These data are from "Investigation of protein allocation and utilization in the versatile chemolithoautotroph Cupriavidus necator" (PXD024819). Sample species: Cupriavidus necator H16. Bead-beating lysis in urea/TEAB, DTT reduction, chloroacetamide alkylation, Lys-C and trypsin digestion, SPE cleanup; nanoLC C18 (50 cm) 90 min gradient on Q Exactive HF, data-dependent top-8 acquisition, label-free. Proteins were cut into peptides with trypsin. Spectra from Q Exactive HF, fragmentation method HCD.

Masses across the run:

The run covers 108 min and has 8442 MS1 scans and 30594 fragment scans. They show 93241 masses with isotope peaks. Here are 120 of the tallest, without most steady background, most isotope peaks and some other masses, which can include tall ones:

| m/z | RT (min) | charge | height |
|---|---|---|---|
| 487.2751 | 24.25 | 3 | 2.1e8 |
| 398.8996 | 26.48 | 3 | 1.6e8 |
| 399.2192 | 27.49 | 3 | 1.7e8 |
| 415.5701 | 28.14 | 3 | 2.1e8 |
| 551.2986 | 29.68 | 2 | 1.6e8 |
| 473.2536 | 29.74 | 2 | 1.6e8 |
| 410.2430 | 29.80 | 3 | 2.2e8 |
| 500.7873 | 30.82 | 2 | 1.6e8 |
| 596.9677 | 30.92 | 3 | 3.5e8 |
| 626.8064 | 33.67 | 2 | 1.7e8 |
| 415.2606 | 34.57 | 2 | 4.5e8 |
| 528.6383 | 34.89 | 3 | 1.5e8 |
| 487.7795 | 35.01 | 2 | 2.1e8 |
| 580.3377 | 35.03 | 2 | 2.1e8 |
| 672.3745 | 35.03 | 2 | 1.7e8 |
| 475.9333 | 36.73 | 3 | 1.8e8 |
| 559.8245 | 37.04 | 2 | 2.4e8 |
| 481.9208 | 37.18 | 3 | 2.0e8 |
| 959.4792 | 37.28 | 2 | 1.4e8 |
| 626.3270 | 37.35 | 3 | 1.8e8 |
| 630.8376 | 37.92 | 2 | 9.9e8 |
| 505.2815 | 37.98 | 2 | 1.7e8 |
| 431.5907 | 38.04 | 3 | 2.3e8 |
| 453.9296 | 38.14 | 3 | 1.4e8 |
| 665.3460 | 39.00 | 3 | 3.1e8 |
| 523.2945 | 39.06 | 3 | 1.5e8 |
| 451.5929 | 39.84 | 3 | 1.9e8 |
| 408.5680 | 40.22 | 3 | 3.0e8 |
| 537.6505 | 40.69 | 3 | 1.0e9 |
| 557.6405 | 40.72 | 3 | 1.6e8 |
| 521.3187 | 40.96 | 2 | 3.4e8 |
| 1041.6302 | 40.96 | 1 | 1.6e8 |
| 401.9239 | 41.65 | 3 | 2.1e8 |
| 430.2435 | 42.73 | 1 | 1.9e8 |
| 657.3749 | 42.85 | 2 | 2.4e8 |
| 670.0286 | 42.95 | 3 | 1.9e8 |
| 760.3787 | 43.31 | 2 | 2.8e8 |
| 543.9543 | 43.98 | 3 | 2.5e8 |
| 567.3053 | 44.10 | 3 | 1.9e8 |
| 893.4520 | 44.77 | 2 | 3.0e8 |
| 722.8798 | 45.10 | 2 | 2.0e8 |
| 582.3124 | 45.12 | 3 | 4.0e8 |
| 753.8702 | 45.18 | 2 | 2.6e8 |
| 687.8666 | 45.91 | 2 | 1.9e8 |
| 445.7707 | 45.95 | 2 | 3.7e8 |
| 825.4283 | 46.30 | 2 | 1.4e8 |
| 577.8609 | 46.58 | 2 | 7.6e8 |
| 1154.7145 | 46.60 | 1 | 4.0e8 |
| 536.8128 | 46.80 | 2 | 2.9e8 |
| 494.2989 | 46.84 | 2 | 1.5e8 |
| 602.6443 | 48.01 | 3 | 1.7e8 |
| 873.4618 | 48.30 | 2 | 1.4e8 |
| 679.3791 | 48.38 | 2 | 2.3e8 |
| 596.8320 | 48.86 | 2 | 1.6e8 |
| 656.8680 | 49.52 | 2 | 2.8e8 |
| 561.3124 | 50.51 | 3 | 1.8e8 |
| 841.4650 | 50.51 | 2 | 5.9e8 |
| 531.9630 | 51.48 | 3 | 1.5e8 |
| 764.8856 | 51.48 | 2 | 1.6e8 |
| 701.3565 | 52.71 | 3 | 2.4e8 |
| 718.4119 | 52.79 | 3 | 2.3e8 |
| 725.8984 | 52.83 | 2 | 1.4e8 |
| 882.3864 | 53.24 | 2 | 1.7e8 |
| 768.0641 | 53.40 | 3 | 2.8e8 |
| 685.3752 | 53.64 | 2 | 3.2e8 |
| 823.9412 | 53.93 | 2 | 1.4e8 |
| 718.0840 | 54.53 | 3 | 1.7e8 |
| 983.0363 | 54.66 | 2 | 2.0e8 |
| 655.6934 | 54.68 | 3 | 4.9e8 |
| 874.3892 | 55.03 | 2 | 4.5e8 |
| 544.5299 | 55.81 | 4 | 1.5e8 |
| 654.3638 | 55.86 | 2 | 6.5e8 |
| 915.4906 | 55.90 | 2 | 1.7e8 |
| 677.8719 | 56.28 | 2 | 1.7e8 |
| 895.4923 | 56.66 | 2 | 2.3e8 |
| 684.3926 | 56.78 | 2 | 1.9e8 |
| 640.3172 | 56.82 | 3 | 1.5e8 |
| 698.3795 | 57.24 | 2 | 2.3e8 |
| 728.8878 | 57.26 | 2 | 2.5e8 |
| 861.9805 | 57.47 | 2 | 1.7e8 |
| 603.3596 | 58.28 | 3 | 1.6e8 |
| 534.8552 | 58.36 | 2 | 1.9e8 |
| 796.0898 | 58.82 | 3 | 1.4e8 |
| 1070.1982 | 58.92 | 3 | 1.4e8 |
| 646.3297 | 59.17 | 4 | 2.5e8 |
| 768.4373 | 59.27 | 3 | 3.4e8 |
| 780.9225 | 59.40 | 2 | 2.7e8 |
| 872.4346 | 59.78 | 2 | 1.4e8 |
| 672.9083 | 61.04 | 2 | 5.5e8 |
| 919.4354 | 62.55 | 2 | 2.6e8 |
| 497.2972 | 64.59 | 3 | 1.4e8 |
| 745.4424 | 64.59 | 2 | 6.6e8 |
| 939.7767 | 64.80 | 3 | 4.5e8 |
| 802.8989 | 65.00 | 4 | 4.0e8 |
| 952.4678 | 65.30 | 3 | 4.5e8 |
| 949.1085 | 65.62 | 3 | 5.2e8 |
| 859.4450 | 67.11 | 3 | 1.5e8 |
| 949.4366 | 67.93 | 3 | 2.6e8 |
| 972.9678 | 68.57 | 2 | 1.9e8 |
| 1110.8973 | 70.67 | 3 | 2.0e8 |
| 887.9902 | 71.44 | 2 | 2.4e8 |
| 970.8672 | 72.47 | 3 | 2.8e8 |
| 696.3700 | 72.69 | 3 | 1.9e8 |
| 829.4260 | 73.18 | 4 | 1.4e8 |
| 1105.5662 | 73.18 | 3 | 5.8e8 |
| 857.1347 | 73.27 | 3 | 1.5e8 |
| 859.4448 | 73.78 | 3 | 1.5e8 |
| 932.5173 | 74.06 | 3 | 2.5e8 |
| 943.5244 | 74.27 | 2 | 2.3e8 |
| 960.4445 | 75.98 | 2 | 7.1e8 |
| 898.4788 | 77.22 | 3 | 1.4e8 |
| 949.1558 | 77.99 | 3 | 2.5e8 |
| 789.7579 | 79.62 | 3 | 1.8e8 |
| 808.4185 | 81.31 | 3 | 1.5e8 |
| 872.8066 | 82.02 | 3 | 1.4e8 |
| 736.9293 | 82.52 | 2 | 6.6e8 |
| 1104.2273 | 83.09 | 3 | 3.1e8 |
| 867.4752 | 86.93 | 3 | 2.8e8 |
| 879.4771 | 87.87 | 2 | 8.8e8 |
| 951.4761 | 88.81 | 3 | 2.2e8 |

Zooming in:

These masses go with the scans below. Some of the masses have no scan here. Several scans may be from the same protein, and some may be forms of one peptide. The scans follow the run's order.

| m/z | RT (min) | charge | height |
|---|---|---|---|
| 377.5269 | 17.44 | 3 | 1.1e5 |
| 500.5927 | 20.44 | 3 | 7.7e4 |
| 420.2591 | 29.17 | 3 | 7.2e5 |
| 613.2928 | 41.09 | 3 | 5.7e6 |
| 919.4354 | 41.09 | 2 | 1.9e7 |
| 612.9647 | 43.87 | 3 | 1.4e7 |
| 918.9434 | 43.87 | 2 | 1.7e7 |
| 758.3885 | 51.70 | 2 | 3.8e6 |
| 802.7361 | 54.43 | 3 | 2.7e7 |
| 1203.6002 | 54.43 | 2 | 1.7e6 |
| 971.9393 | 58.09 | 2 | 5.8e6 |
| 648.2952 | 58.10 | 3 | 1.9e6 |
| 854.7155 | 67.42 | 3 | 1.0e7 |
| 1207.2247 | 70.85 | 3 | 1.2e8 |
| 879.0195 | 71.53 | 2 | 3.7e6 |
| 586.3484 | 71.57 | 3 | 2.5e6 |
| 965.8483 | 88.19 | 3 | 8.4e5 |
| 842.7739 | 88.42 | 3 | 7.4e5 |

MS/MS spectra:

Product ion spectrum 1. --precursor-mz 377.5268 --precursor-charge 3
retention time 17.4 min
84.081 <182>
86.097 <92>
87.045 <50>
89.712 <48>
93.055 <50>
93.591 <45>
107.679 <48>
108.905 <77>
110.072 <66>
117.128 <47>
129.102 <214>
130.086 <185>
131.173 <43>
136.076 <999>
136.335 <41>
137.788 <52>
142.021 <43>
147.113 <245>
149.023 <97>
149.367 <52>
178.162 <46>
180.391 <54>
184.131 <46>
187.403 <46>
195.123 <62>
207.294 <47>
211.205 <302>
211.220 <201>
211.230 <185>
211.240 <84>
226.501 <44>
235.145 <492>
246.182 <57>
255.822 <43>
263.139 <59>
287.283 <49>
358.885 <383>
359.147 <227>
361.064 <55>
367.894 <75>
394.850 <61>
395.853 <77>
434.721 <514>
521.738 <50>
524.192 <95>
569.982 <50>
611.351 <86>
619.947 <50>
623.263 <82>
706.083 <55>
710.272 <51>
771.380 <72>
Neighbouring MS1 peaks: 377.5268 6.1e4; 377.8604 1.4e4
Putative IDs: {"VYPC(cam)HEVVK": "very high"}
Assignments: 84.081 = imm K-NH3; 110.072 = imm H; 129.102 = y1-H2O; 130.086 = y1-NH3; 136.076 = imm Y; 147.113 = y1; 235.145 = a2; 246.182 = y2; 263.139 = b2; 434.721 = y7++; 524.192 = int. PC(cam)HE; 611.351 = y5; 623.263 = int. PC(cam)HEV; 771.380 = y6

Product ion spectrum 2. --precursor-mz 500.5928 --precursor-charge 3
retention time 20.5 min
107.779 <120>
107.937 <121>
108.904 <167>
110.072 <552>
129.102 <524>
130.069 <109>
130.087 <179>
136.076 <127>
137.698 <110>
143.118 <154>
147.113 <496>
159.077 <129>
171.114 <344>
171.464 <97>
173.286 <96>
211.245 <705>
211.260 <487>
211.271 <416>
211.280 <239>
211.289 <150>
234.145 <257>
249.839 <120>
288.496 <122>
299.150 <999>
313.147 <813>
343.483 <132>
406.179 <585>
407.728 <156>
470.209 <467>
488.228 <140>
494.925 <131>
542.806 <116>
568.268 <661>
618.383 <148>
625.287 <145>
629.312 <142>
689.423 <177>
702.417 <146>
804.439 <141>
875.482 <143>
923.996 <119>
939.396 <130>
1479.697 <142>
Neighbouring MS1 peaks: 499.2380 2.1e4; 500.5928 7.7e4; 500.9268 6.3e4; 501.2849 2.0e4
Putative IDs: {"MRAEHADAGLTLSK": "very high"}
Assignments: 110.072 = imm H; 129.102 = y1-H2O; 130.087 = y1-NH3; 143.118 = int. GL-CO; 147.113 = y1; 171.114 = int. GL; 234.145 = y2; 313.147 = b5++; 406.179 = b7++; 470.209 = b9++; 488.228 = b4; 568.268 = b11-H2O++; 618.383 = y6; 625.287 = b5; 689.423 = y7; 804.439 = y8; 875.482 = y9

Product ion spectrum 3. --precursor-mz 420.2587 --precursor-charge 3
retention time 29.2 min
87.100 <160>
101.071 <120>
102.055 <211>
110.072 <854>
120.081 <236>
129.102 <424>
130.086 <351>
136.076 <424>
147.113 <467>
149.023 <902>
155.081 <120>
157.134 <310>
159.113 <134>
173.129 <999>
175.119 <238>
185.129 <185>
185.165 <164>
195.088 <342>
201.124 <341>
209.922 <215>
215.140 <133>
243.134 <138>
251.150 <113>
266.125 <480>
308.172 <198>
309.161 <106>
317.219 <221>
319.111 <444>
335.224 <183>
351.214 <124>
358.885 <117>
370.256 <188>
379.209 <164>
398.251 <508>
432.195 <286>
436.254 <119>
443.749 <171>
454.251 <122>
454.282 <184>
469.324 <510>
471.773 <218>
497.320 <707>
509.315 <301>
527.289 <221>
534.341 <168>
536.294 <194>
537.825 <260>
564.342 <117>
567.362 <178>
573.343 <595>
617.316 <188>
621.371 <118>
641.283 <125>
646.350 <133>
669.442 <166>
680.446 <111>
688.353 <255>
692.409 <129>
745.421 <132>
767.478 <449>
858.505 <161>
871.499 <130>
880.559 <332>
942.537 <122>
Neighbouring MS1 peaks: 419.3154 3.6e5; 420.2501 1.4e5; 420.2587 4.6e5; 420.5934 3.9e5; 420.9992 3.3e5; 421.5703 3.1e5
Putative IDs: no peptide assigned
Some peaks fit a peptide that may have been co-isolated: RLGAVIEASDVRPAVK/4 at m/z 421.00, with 147.113 = y1; 317.219 = y3; 398.251 = b4; 497.320 = b5; 669.442 = y6; 871.499 = y8; 942.537 = y9

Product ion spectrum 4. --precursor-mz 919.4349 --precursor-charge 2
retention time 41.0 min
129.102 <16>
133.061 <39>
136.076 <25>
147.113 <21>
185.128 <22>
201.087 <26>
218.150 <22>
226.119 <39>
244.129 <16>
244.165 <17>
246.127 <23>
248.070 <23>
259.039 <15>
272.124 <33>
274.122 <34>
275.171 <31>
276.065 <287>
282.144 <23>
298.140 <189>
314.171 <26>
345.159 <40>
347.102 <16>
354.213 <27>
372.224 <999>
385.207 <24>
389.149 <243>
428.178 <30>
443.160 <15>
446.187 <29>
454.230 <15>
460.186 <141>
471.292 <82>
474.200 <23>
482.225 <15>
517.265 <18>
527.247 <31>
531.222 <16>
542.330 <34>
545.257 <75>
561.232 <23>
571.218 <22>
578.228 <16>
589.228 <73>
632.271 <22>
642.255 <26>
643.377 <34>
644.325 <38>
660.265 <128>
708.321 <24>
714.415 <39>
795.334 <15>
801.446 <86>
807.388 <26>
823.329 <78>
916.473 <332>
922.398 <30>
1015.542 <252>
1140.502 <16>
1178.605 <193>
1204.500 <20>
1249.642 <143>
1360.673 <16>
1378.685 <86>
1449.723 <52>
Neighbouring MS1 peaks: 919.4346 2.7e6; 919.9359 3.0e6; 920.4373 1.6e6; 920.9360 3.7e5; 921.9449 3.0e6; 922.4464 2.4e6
Putative IDs: {"DC(cam)LAEAYVN(deam)SATAVPGAK": "very high"}
Assignments: 129.102 = y1-H2O; 136.076 = imm Y; 147.113 = y1; 185.128 = int. LA; 201.087 = int. AE; 218.150 = y2; 226.119 = int. PGA; 244.129 = int. ATA; 246.127 = int. C(cam)L-CO; 248.070 = a2; 272.124 = int. AEA; 274.122 = int. C(cam)L; 275.171 = y3; 276.065 = b2; 314.171 = int. LAE; 345.159 = int. C(cam)LA; 354.213 = y4-H2O; 372.224 = y4; 385.207 = int. LAEA; 389.149 = b3; 460.186 = b4; 471.292 = y5; 474.200 = int. C(cam)LAE; 542.330 = y6; 561.232 = a5; 571.218 = b5-H2O; 589.228 = b5; 632.271 = a6; 642.255 = b6-H2O; 643.377 = y7; 660.265 = b6; 714.415 = y8; 795.334 = a7; 801.446 = y9; 823.329 = b7; 916.473 = y10; 922.398 = b8; 1015.542 = y11; 1178.605 = y12; 1249.642 = y13; 1360.673 = y14-H2O; 1378.685 = y14; 1449.723 = y15

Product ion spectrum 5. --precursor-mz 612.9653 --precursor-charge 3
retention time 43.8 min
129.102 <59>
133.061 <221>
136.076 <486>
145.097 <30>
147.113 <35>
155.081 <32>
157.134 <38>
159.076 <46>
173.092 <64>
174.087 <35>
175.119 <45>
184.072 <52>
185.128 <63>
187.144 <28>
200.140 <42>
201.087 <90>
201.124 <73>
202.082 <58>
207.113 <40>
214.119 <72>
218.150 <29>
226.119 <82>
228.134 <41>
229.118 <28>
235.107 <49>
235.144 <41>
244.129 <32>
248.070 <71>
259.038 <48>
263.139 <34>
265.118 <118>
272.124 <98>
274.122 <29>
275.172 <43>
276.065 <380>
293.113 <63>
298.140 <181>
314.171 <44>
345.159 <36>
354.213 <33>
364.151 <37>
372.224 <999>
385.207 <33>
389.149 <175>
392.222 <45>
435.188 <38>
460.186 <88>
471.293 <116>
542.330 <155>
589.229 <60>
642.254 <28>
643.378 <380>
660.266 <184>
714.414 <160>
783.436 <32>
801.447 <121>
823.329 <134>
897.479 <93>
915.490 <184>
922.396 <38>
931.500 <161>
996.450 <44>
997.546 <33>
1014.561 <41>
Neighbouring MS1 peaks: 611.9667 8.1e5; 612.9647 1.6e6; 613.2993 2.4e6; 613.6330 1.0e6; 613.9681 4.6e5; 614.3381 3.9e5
Against scan 4, this peptide measures about 0.98 Da lighter. Recurring here: that scan's y2, y3, y4, y5, y6, y7, y8 and y9. Shifted by that mass: scan 4's y10 to 915.490, y11 to 1014.561.
Putative IDs: {"DC(cam)LAEAYVNSATAVPGAK": "very high"}
Assignments: 129.102 = y1-H2O; 136.076 = imm Y; 145.097 = int. AT-CO; 147.113 = y1; 155.081 = int. PG; 157.134 = int. LA-CO; 159.076 = int. SA; 173.092 = int. AT; 174.087 = int. NS-CO; 184.072 = int. NS-H2O; 185.128 = int. LA; 200.140 = y2-H2O; 201.087 = int. AE; 201.124 = y2-NH3; 202.082 = int. NS; 207.113 = int. AY-CO; 214.119 = int. VN; 218.150 = y2; 226.119 = int. PGA; 235.107 = int. AY; 235.144 = int. YV-CO; 244.129 = int. ATA; 248.070 = a2; 263.139 = int. YV; 272.124 = int. AEA; 274.122 = int. C(cam)L; 275.172 = y3; 276.065 = b2; 314.171 = int. LAE; 345.159 = int. C(cam)LA; 354.213 = y4-H2O; 364.151 = int. EAY; 372.224 = y4; 385.207 = int. LAEA; 389.149 = b3; 392.222 = y9-H2O++; 435.188 = int. AEAY; 460.186 = b4; 471.293 = y5; 542.330 = y6; 589.229 = b5; 642.254 = b6-H2O; 643.378 = y7; 660.266 = b6; 714.414 = y8; 783.436 = y9-H2O; 801.447 = y9; 823.329 = b7; 897.479 = y10-H2O; 915.490 = y10; 922.396 = b8; 1014.561 = y11

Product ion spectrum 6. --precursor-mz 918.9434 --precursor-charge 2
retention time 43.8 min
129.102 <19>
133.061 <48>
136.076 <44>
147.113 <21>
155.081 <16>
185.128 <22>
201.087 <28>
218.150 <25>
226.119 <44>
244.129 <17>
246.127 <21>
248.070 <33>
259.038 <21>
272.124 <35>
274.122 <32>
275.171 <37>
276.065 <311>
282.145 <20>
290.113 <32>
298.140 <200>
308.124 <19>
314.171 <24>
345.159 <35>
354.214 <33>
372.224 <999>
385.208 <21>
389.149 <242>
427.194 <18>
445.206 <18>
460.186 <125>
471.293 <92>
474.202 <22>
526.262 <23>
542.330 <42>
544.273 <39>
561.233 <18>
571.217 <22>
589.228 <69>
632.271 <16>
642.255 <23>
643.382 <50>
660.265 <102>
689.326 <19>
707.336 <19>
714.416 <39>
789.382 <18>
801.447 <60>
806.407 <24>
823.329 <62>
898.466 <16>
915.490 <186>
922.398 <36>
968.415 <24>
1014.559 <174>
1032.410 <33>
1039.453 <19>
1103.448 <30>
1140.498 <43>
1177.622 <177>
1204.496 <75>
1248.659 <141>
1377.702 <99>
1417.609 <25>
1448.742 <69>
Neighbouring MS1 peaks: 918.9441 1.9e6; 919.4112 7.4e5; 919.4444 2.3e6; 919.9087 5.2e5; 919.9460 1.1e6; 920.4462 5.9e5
The same neutral mass as scan 5, in a different charge state and at about the same time. Shared peaks include scan 5's y4, y5, y6, y7, y8, y9, y10 and y11.
Putative IDs: {"DC(cam)LAEAYVNSATAVPGAK": "very high"}
Assignments: 129.102 = y1-H2O; 136.076 = imm Y; 147.113 = y1; 155.081 = int. PG; 185.128 = int. LA; 201.087 = int. AE; 218.150 = y2; 226.119 = int. PGA; 244.129 = int. ATA; 246.127 = int. C(cam)L-CO; 248.070 = a2; 272.124 = int. AEA; 274.122 = int. C(cam)L; 275.171 = y3; 276.065 = b2; 314.171 = int. LAE; 345.159 = int. C(cam)LA; 354.214 = y4-H2O; 372.224 = y4; 385.208 = int. LAEA; 389.149 = b3; 460.186 = b4; 471.293 = y5; 474.202 = int. C(cam)LAE; 542.330 = y6; 561.233 = a5; 571.217 = b5-H2O; 589.228 = b5; 632.271 = a6; 642.255 = b6-H2O; 643.382 = y7; 660.265 = b6; 714.416 = y8; 801.447 = y9; 823.329 = b7; 898.466 = y10-NH3; 915.490 = y10; 922.398 = b8; 1014.559 = y11; 1177.622 = y12; 1248.659 = y13; 1377.702 = y14; 1448.742 = y15
Looks chimeric with: GSYLNVTAGTMEEM(ox)YR/2 at m/z 919.41, with 308.124 = b3; 806.407 = b8; 1032.410 = y8; 1103.448 = y9; 1204.496 = y10; 1417.609 = y12

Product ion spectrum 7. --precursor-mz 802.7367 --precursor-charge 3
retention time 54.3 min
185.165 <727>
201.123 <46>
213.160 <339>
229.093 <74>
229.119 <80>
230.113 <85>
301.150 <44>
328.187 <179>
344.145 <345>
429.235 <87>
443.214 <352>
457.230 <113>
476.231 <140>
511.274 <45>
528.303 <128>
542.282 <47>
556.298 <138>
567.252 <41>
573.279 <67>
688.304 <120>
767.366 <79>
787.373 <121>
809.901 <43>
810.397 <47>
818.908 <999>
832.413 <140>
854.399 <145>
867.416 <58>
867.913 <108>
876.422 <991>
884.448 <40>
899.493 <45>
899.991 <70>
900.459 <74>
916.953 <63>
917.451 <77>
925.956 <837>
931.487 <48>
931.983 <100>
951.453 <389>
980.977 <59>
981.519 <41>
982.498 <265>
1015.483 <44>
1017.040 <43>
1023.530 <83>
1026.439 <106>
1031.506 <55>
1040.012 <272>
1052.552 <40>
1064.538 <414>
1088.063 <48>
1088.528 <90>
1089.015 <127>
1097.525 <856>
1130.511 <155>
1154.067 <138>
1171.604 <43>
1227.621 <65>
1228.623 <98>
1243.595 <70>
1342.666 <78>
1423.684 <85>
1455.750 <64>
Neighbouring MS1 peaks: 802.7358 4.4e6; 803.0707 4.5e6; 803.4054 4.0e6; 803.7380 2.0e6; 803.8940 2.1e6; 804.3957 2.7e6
Putative IDs: {"VLDDLVN(deam)GRPFDLPSSINRYD": "very high"}
Assignments: 185.165 = a2; 201.123 = int. SI; 213.160 = b2; 229.119 = int. LD; 328.187 = b3; 344.145 = int. LDD; 443.214 = b4; 457.230 = int. LDDL; 476.231 = y8++; 528.303 = a5; 556.298 = b5; 567.252 = y4; 767.366 = y6; 809.901 = y14-H2O++; 810.397 = y14-H2O++ isotope; 818.908 = y14++; 854.399 = y7; 867.416 = y15-H2O++; 867.913 = y15-NH3++; 876.422 = y15++; 916.953 = y16-H2O++; 917.451 = y16-H2O++ isotope; 925.956 = y16++; 951.453 = y8; 982.498 = y17++; 1031.506 = y18-NH3++; 1040.012 = y18++; 1064.538 = y9; 1088.528 = y19-H2O++; 1089.015 = y19-NH3++; 1097.525 = y19++; 1154.067 = y20++; 1342.666 = b12; 1423.684 = y12; 1455.750 = b13

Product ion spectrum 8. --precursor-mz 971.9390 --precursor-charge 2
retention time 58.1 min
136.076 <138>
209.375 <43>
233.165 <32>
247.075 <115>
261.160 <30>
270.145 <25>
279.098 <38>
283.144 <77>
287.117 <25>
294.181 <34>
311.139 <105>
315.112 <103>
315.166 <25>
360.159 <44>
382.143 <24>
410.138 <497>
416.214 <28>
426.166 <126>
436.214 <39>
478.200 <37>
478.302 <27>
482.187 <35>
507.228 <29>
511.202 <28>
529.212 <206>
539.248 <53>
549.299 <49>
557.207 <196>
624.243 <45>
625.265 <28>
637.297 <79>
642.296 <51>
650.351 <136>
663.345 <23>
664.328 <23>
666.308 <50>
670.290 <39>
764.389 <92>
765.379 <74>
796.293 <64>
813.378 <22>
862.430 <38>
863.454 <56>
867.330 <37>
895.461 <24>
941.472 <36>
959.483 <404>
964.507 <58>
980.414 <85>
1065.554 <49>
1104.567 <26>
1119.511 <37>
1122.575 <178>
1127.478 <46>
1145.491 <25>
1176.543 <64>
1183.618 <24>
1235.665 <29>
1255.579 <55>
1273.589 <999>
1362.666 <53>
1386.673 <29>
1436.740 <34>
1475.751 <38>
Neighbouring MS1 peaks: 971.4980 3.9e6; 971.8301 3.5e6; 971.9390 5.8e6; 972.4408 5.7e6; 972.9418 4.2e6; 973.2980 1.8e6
Putative IDs: {"MDYFIPGC(cam)PPDGDAIFK": "very high"}
Assignments: 136.076 = imm Y; 233.165 = int. FI-CO; 247.075 = b2; 261.160 = int. FI; 279.098 = int. DY; 283.144 = int. YF-CO; 294.181 = y2; 311.139 = int. YF; 315.112 = int. PGC(cam); 382.143 = a3; 410.138 = b3; 426.166 = int. DYF; 478.302 = y4; 482.187 = int. PPDGD; 529.212 = a4; 539.248 = int. DYFI; 557.207 = b4; 624.243 = int. PGC(cam)PPD; 637.297 = y12++; 642.296 = a5; 650.351 = y6; 670.290 = b5; 765.379 = y7; 862.430 = y8; 941.472 = y9-H2O; 959.483 = y9; 1119.511 = y10; 1176.543 = y11; 1255.579 = y12-H2O; 1273.589 = y12; 1386.673 = y13

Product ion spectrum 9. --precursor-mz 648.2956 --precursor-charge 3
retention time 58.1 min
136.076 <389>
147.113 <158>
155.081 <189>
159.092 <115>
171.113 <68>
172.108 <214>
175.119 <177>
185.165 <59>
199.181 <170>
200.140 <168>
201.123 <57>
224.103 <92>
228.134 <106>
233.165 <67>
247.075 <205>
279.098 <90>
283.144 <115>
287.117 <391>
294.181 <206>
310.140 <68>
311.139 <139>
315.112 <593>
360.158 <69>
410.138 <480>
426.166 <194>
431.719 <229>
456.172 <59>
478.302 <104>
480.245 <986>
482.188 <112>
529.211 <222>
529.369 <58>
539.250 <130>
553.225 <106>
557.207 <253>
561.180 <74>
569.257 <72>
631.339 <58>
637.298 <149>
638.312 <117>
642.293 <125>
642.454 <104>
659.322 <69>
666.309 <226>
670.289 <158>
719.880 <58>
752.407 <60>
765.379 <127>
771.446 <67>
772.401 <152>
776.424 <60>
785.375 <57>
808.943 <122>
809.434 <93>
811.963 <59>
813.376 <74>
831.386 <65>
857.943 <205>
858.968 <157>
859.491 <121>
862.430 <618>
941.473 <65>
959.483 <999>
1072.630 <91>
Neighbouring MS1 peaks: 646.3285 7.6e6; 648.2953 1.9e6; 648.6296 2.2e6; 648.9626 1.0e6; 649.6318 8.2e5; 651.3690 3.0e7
Same neutral mass as scan 8, in a different charge state and at about the same time. The peaks in common include that scan's b4, b5, y2, y4, y7, y8, y9 and y12++.
Putative IDs: {"MDYFIPGC(cam)PPDGDAIFK": "very high"}
Assignments: 136.076 = imm Y; 147.113 = y1; 155.081 = int. PG; 247.075 = b2; 279.098 = int. DY; 283.144 = int. YF-CO; 294.181 = y2; 310.140 = int. PPD; 311.139 = int. YF; 315.112 = int. PGC(cam); 410.138 = b3; 426.166 = int. DYF; 431.719 = y8++; 456.172 = int. PDGDA; 478.302 = y4; 480.245 = y9++; 482.188 = int. PPDGD; 529.211 = a4; 539.250 = int. DYFI; 553.225 = int. PPDGDA; 557.207 = b4; 569.257 = int. PDGDAI; 637.298 = y12++; 642.293 = precursor-H2O+++; 670.289 = b5; 765.379 = y7; 862.430 = y8; 941.473 = y9-H2O; 959.483 = y9

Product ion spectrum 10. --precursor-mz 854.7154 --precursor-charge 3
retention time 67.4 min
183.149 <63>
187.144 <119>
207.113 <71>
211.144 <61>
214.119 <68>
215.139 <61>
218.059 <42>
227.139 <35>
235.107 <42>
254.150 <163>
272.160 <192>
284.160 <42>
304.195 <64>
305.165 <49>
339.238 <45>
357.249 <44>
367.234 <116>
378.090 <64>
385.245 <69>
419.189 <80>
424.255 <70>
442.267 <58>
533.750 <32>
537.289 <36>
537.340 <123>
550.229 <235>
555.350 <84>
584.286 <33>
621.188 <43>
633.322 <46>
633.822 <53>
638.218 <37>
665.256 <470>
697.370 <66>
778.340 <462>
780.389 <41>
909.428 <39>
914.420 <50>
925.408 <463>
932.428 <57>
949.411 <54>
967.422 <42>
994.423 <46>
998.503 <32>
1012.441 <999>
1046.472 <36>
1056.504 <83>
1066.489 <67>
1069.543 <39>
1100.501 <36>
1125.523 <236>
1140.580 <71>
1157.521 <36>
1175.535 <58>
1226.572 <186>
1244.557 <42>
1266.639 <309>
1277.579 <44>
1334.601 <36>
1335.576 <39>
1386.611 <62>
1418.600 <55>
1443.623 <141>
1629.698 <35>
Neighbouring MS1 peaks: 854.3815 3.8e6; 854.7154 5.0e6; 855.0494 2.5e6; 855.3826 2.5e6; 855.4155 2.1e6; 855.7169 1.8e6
Putative IDs: {"VATIGLC(cam)GC(cam)WGC(cam)TLSFLDMDER at M+1": "very high"}
Assignments: 187.144 = int. TI-CO; 207.113 = int. SF-CO; 215.139 = int. TI; 218.059 = int. C(cam)G; 235.107 = int. SF; 254.150 = b3-H2O; 272.160 = b3; 357.249 = a4; 367.234 = b4-H2O; 378.090 = int. C(cam)GC(cam); 385.245 = b4; 419.189 = y3; 424.255 = b5-H2O; 442.267 = b5; 537.340 = b6-H2O; 550.229 = y4; 555.350 = b6; 665.256 = y5; 697.370 = b7-H2O; 778.340 = y6; 914.420 = b9-H2O; 925.408 = y7; 932.428 = b9; 994.423 = y8-H2O; 1012.441 = y8; 1100.501 = b10-H2O; 1125.523 = y9; 1157.521 = b11-H2O; 1175.535 = b11; 1226.572 = y10; 1335.576 = b12; 1386.611 = y11; 1418.600 = b13-H2O; 1443.623 = y12; 1629.698 = y13

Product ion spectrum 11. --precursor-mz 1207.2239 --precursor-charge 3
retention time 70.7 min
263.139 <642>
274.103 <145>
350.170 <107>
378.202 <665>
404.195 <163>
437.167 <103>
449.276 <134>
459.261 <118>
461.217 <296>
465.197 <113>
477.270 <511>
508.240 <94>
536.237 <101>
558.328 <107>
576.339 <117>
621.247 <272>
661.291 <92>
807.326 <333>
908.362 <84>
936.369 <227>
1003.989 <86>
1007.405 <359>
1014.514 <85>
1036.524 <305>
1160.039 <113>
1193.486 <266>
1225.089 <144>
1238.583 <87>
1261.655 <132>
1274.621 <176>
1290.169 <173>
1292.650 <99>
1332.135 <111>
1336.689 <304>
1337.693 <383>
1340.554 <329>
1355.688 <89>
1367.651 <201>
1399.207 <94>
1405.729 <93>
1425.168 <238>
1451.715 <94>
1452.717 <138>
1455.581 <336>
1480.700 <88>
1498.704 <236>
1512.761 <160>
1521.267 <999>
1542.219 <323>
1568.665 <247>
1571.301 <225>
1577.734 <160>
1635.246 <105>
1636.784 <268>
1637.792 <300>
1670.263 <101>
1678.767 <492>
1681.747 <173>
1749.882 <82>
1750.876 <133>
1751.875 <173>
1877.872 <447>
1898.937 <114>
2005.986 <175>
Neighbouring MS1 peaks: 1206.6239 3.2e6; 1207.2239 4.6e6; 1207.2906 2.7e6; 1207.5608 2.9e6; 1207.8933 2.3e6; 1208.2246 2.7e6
Putative IDs: unidentified
Some peaks fit a peptide that may have been co-isolated: TLYVVPFSMGPLGSPIAHIGVELSDSPYVAVNMR/3 at m/z 1206.29, with 378.202 = b3; 477.270 = b4; 576.339 = b5; 1036.524 = y9; 1238.583 = y11; 1749.882 = y16

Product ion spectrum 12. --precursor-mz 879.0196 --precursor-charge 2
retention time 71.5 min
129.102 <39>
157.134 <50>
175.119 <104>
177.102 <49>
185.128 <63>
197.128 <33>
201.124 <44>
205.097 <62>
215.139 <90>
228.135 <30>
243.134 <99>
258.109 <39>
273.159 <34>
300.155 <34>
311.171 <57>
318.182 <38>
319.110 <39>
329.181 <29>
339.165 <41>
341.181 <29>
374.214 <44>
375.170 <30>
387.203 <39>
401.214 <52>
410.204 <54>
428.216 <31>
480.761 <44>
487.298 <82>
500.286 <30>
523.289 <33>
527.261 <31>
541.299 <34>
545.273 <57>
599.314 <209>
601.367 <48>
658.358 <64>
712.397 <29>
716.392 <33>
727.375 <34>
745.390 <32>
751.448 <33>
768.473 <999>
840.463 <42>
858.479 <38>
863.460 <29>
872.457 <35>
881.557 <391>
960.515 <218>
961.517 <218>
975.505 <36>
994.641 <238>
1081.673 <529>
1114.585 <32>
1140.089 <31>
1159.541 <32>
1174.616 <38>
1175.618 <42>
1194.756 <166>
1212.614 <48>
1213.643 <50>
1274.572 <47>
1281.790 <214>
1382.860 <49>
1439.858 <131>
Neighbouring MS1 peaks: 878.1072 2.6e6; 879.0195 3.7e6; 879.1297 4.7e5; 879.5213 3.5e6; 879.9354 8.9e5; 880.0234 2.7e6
Putative IDs: {"GFIGTSLSLLPAILQAR": "very high"}
Assignments: 157.134 = int. AI-CO; 175.119 = y1; 177.102 = a2; 185.128 = int. AI; 201.124 = int. SL; 205.097 = b2; 318.182 = b3; 374.214 = y3; 487.298 = y4; 545.273 = b6-H2O; 658.358 = b7-H2O; 745.390 = b8-H2O; 751.448 = y7-NH3; 768.473 = y7; 858.479 = b9-H2O; 881.557 = y8; 994.641 = y9; 1081.673 = y10; 1194.756 = y11; 1281.790 = y12; 1439.858 = y14

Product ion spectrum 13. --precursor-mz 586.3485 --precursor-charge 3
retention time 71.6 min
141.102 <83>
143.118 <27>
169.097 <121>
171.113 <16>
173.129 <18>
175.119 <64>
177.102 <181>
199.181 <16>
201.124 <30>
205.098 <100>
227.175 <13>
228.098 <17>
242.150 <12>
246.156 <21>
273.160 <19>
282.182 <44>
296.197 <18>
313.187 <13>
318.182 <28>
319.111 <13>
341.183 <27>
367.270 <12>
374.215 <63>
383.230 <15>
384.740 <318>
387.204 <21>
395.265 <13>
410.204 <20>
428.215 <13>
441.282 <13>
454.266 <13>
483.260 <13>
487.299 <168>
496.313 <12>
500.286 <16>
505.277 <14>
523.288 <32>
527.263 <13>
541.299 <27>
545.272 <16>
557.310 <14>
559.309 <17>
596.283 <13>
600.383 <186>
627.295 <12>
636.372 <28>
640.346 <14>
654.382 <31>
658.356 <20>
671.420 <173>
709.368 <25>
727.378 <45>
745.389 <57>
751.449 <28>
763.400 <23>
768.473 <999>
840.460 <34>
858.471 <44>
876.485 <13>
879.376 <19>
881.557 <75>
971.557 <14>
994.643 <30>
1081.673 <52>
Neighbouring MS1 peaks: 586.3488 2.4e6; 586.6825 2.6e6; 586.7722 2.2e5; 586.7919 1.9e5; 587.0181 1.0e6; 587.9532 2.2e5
Same neutral mass as scan 12, at another charge and at about the same time. Shared peaks include scan 12's b3, y1, y3, y4, y7, y8, y9 and y10.
Putative IDs: {"GFIGTSLSLLPAILQAR": "very high"}
Assignments: 141.102 = int. PA-CO; 143.118 = int. IG-CO; 169.097 = int. PA; 171.113 = int. IG; 173.129 = int. SL-CO; 175.119 = y1; 177.102 = a2; 199.181 = int. LL-CO; 201.124 = int. SL; 205.098 = b2; 227.175 = int. LL; 242.150 = int. LQ; 246.156 = y2; 282.182 = int. LPA; 313.187 = int. LQA; 318.182 = b3; 374.215 = y3; 384.740 = y7++; 395.265 = int. LLPA; 441.282 = y8++; 487.299 = y4; 545.272 = b6-H2O; 600.383 = y5; 658.356 = b7-H2O; 671.420 = y6; 745.389 = b8-H2O; 751.449 = y7-NH3; 763.400 = b8; 768.473 = y7; 858.471 = b9-H2O; 876.485 = b9; 881.557 = y8; 971.557 = b10-H2O; 994.643 = y9; 1081.673 = y10

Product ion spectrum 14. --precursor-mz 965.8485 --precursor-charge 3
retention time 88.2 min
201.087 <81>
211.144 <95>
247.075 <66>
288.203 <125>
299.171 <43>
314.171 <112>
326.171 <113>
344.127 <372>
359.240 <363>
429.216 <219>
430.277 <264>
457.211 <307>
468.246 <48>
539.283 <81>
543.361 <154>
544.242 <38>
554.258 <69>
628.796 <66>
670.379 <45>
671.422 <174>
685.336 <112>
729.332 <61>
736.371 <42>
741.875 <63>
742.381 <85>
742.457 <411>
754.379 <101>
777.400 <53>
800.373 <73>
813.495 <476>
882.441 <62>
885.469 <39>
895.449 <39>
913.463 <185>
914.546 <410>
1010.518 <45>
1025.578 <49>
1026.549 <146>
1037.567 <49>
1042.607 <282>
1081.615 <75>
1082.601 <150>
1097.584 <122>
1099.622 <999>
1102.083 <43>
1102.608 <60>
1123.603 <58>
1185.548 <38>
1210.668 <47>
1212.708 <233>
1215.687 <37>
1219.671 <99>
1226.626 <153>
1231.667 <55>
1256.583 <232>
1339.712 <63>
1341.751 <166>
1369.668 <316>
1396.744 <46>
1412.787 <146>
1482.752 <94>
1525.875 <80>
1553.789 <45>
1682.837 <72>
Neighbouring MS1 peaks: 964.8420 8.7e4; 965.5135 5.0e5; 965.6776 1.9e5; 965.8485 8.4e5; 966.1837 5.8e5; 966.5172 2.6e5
Putative IDs: {"MDPIPSLGASTDAILAELGQTAAQIAALR at M+1": "very high"}
Assignments: 201.087 = int. AE; 211.144 = int. PI; 247.075 = b2; 288.203 = y2; 299.171 = int. LGQ; 314.171 = int. LAE; 326.171 = int. DPI; 344.127 = b3; 359.240 = y3; 429.216 = a4; 430.277 = y4; 457.211 = b4; 543.361 = y5; 671.422 = y6; 736.371 = b7-H2O; 742.457 = y7; 754.379 = b7; 813.495 = y8; 882.441 = b9; 914.546 = y9; 1025.578 = y10-NH3; 1042.607 = y10; 1081.615 = y11-H2O; 1082.601 = y11-NH3; 1099.622 = y11; 1185.548 = b12; 1210.668 = y25-H2O++; 1212.708 = y12; 1219.671 = y25++; 1256.583 = b13; 1341.751 = y13; 1369.668 = b14; 1412.787 = y14; 1482.752 = b15; 1525.875 = y15; 1553.789 = b16; 1682.837 = b17

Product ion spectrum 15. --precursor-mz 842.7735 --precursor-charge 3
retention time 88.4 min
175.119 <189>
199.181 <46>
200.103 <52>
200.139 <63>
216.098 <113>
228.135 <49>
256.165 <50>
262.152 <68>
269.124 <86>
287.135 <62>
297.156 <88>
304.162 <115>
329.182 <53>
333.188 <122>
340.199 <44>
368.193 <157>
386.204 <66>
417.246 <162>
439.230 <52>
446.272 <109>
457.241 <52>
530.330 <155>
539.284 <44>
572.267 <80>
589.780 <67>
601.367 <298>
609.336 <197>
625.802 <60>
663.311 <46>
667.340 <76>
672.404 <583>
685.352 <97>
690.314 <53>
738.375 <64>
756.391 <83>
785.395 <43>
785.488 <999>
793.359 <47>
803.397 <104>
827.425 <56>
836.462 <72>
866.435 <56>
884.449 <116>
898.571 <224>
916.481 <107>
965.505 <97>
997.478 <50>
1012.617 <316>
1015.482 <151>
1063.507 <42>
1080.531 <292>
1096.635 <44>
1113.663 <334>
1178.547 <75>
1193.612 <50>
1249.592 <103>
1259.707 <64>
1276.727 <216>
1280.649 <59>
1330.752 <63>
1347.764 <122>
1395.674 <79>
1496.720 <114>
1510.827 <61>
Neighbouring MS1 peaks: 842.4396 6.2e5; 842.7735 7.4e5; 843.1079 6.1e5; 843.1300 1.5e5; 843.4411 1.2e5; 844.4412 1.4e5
Putative IDs: {"AGASVADIAAGMYAYTNILAALLER at M+1": "very high"}
Assignments: 175.119 = y1; 200.103 = b3; 200.139 = int. NI-CO; 216.098 = int. TN; 228.135 = int. NI; 256.165 = int. IAA; 269.124 = b4-H2O; 287.135 = b4; 304.162 = y2; 329.182 = int. TNI; 368.193 = b5-H2O; 386.204 = b5; 417.246 = y3; 439.230 = b6-H2O; 457.241 = b6; 530.330 = y4; 572.267 = b7; 601.367 = y5; 667.340 = b8-H2O; 672.404 = y6; 685.352 = b8; 738.375 = b9-H2O; 756.391 = b9; 785.488 = y7; 827.425 = b10; 866.435 = b11-H2O; 884.449 = b11; 898.571 = y8; 997.478 = b12-H2O; 1012.617 = y9; 1015.482 = b12; 1096.635 = y10-NH3; 1113.663 = y10; 1178.547 = b13; 1249.592 = b14; 1259.707 = y11-NH3; 1276.727 = y11; 1347.764 = y12; 1510.827 = y13

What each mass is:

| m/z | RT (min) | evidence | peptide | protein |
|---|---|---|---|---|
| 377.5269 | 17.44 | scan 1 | VYPC(cam)HEVVK | hoxY |
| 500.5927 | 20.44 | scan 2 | MRAEHADAGLTLSK | argE1 |
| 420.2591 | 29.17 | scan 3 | not assigned | - |
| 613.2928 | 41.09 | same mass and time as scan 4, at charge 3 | DC(cam)LAEAYVN(deam)SATAVPGAK | hoxY |
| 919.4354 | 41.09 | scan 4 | DC(cam)LAEAYVN(deam)SATAVPGAK | hoxY |
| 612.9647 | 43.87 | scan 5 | DC(cam)LAEAYVNSATAVPGAK | hoxY |
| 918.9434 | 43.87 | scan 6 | DC(cam)LAEAYVNSATAVPGAK | hoxY |
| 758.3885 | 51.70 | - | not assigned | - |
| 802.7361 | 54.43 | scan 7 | VLDDLVN(deam)GRPFDLPSSINRYD | hoxY |
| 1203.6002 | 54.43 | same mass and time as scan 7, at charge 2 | VLDDLVN(deam)GRPFDLPSSINRYD | hoxY |
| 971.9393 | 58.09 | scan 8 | MDYFIPGC(cam)PPDGDAIFK | hoxY |
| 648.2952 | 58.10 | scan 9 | MDYFIPGC(cam)PPDGDAIFK | hoxY |
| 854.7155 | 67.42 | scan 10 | VATIGLC(cam)GC(cam)WGC(cam)TLSFLDMDER at M+1 | hoxY |
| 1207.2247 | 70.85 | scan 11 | not assigned | - |
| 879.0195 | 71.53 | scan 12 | GFIGTSLSLLPAILQAR | argE1 |
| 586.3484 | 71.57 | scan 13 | GFIGTSLSLLPAILQAR | argE1 |
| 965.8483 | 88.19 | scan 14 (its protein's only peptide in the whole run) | MDPIPSLGASTDAILAELGQTAAQIAALR at M+1 | CoA transferase (Q0JZC8) (rests on one peptide) |
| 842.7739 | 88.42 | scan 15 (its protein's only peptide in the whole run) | AGASVADIAAGMYAYTNILAALLER at M+1 | CoA transferase (Q0JZC8) (rests on one peptide) |

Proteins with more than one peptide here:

- Scans 1, 4, 5, 6, 7, 8, 9 and 10: 5 peptides of NAD-reducing hydrogenase HoxS subunit delta (hoxY, P22319). These scans cover residues 33-54, 130-147 and 163-209 of its 209 residues.
- Scans 2, 12 and 13: 2 peptides of Acetylornithine deacetylase (argE1, Q0KBN2). These scans cover residues 125-141 and 304-317 of its 404 residues.
- Scans 14 and 15: 2 peptides of CoA transferase (H16_B2114, Q0JZC8). These scans cover residues 161-185 and 357-385 of its 390 residues.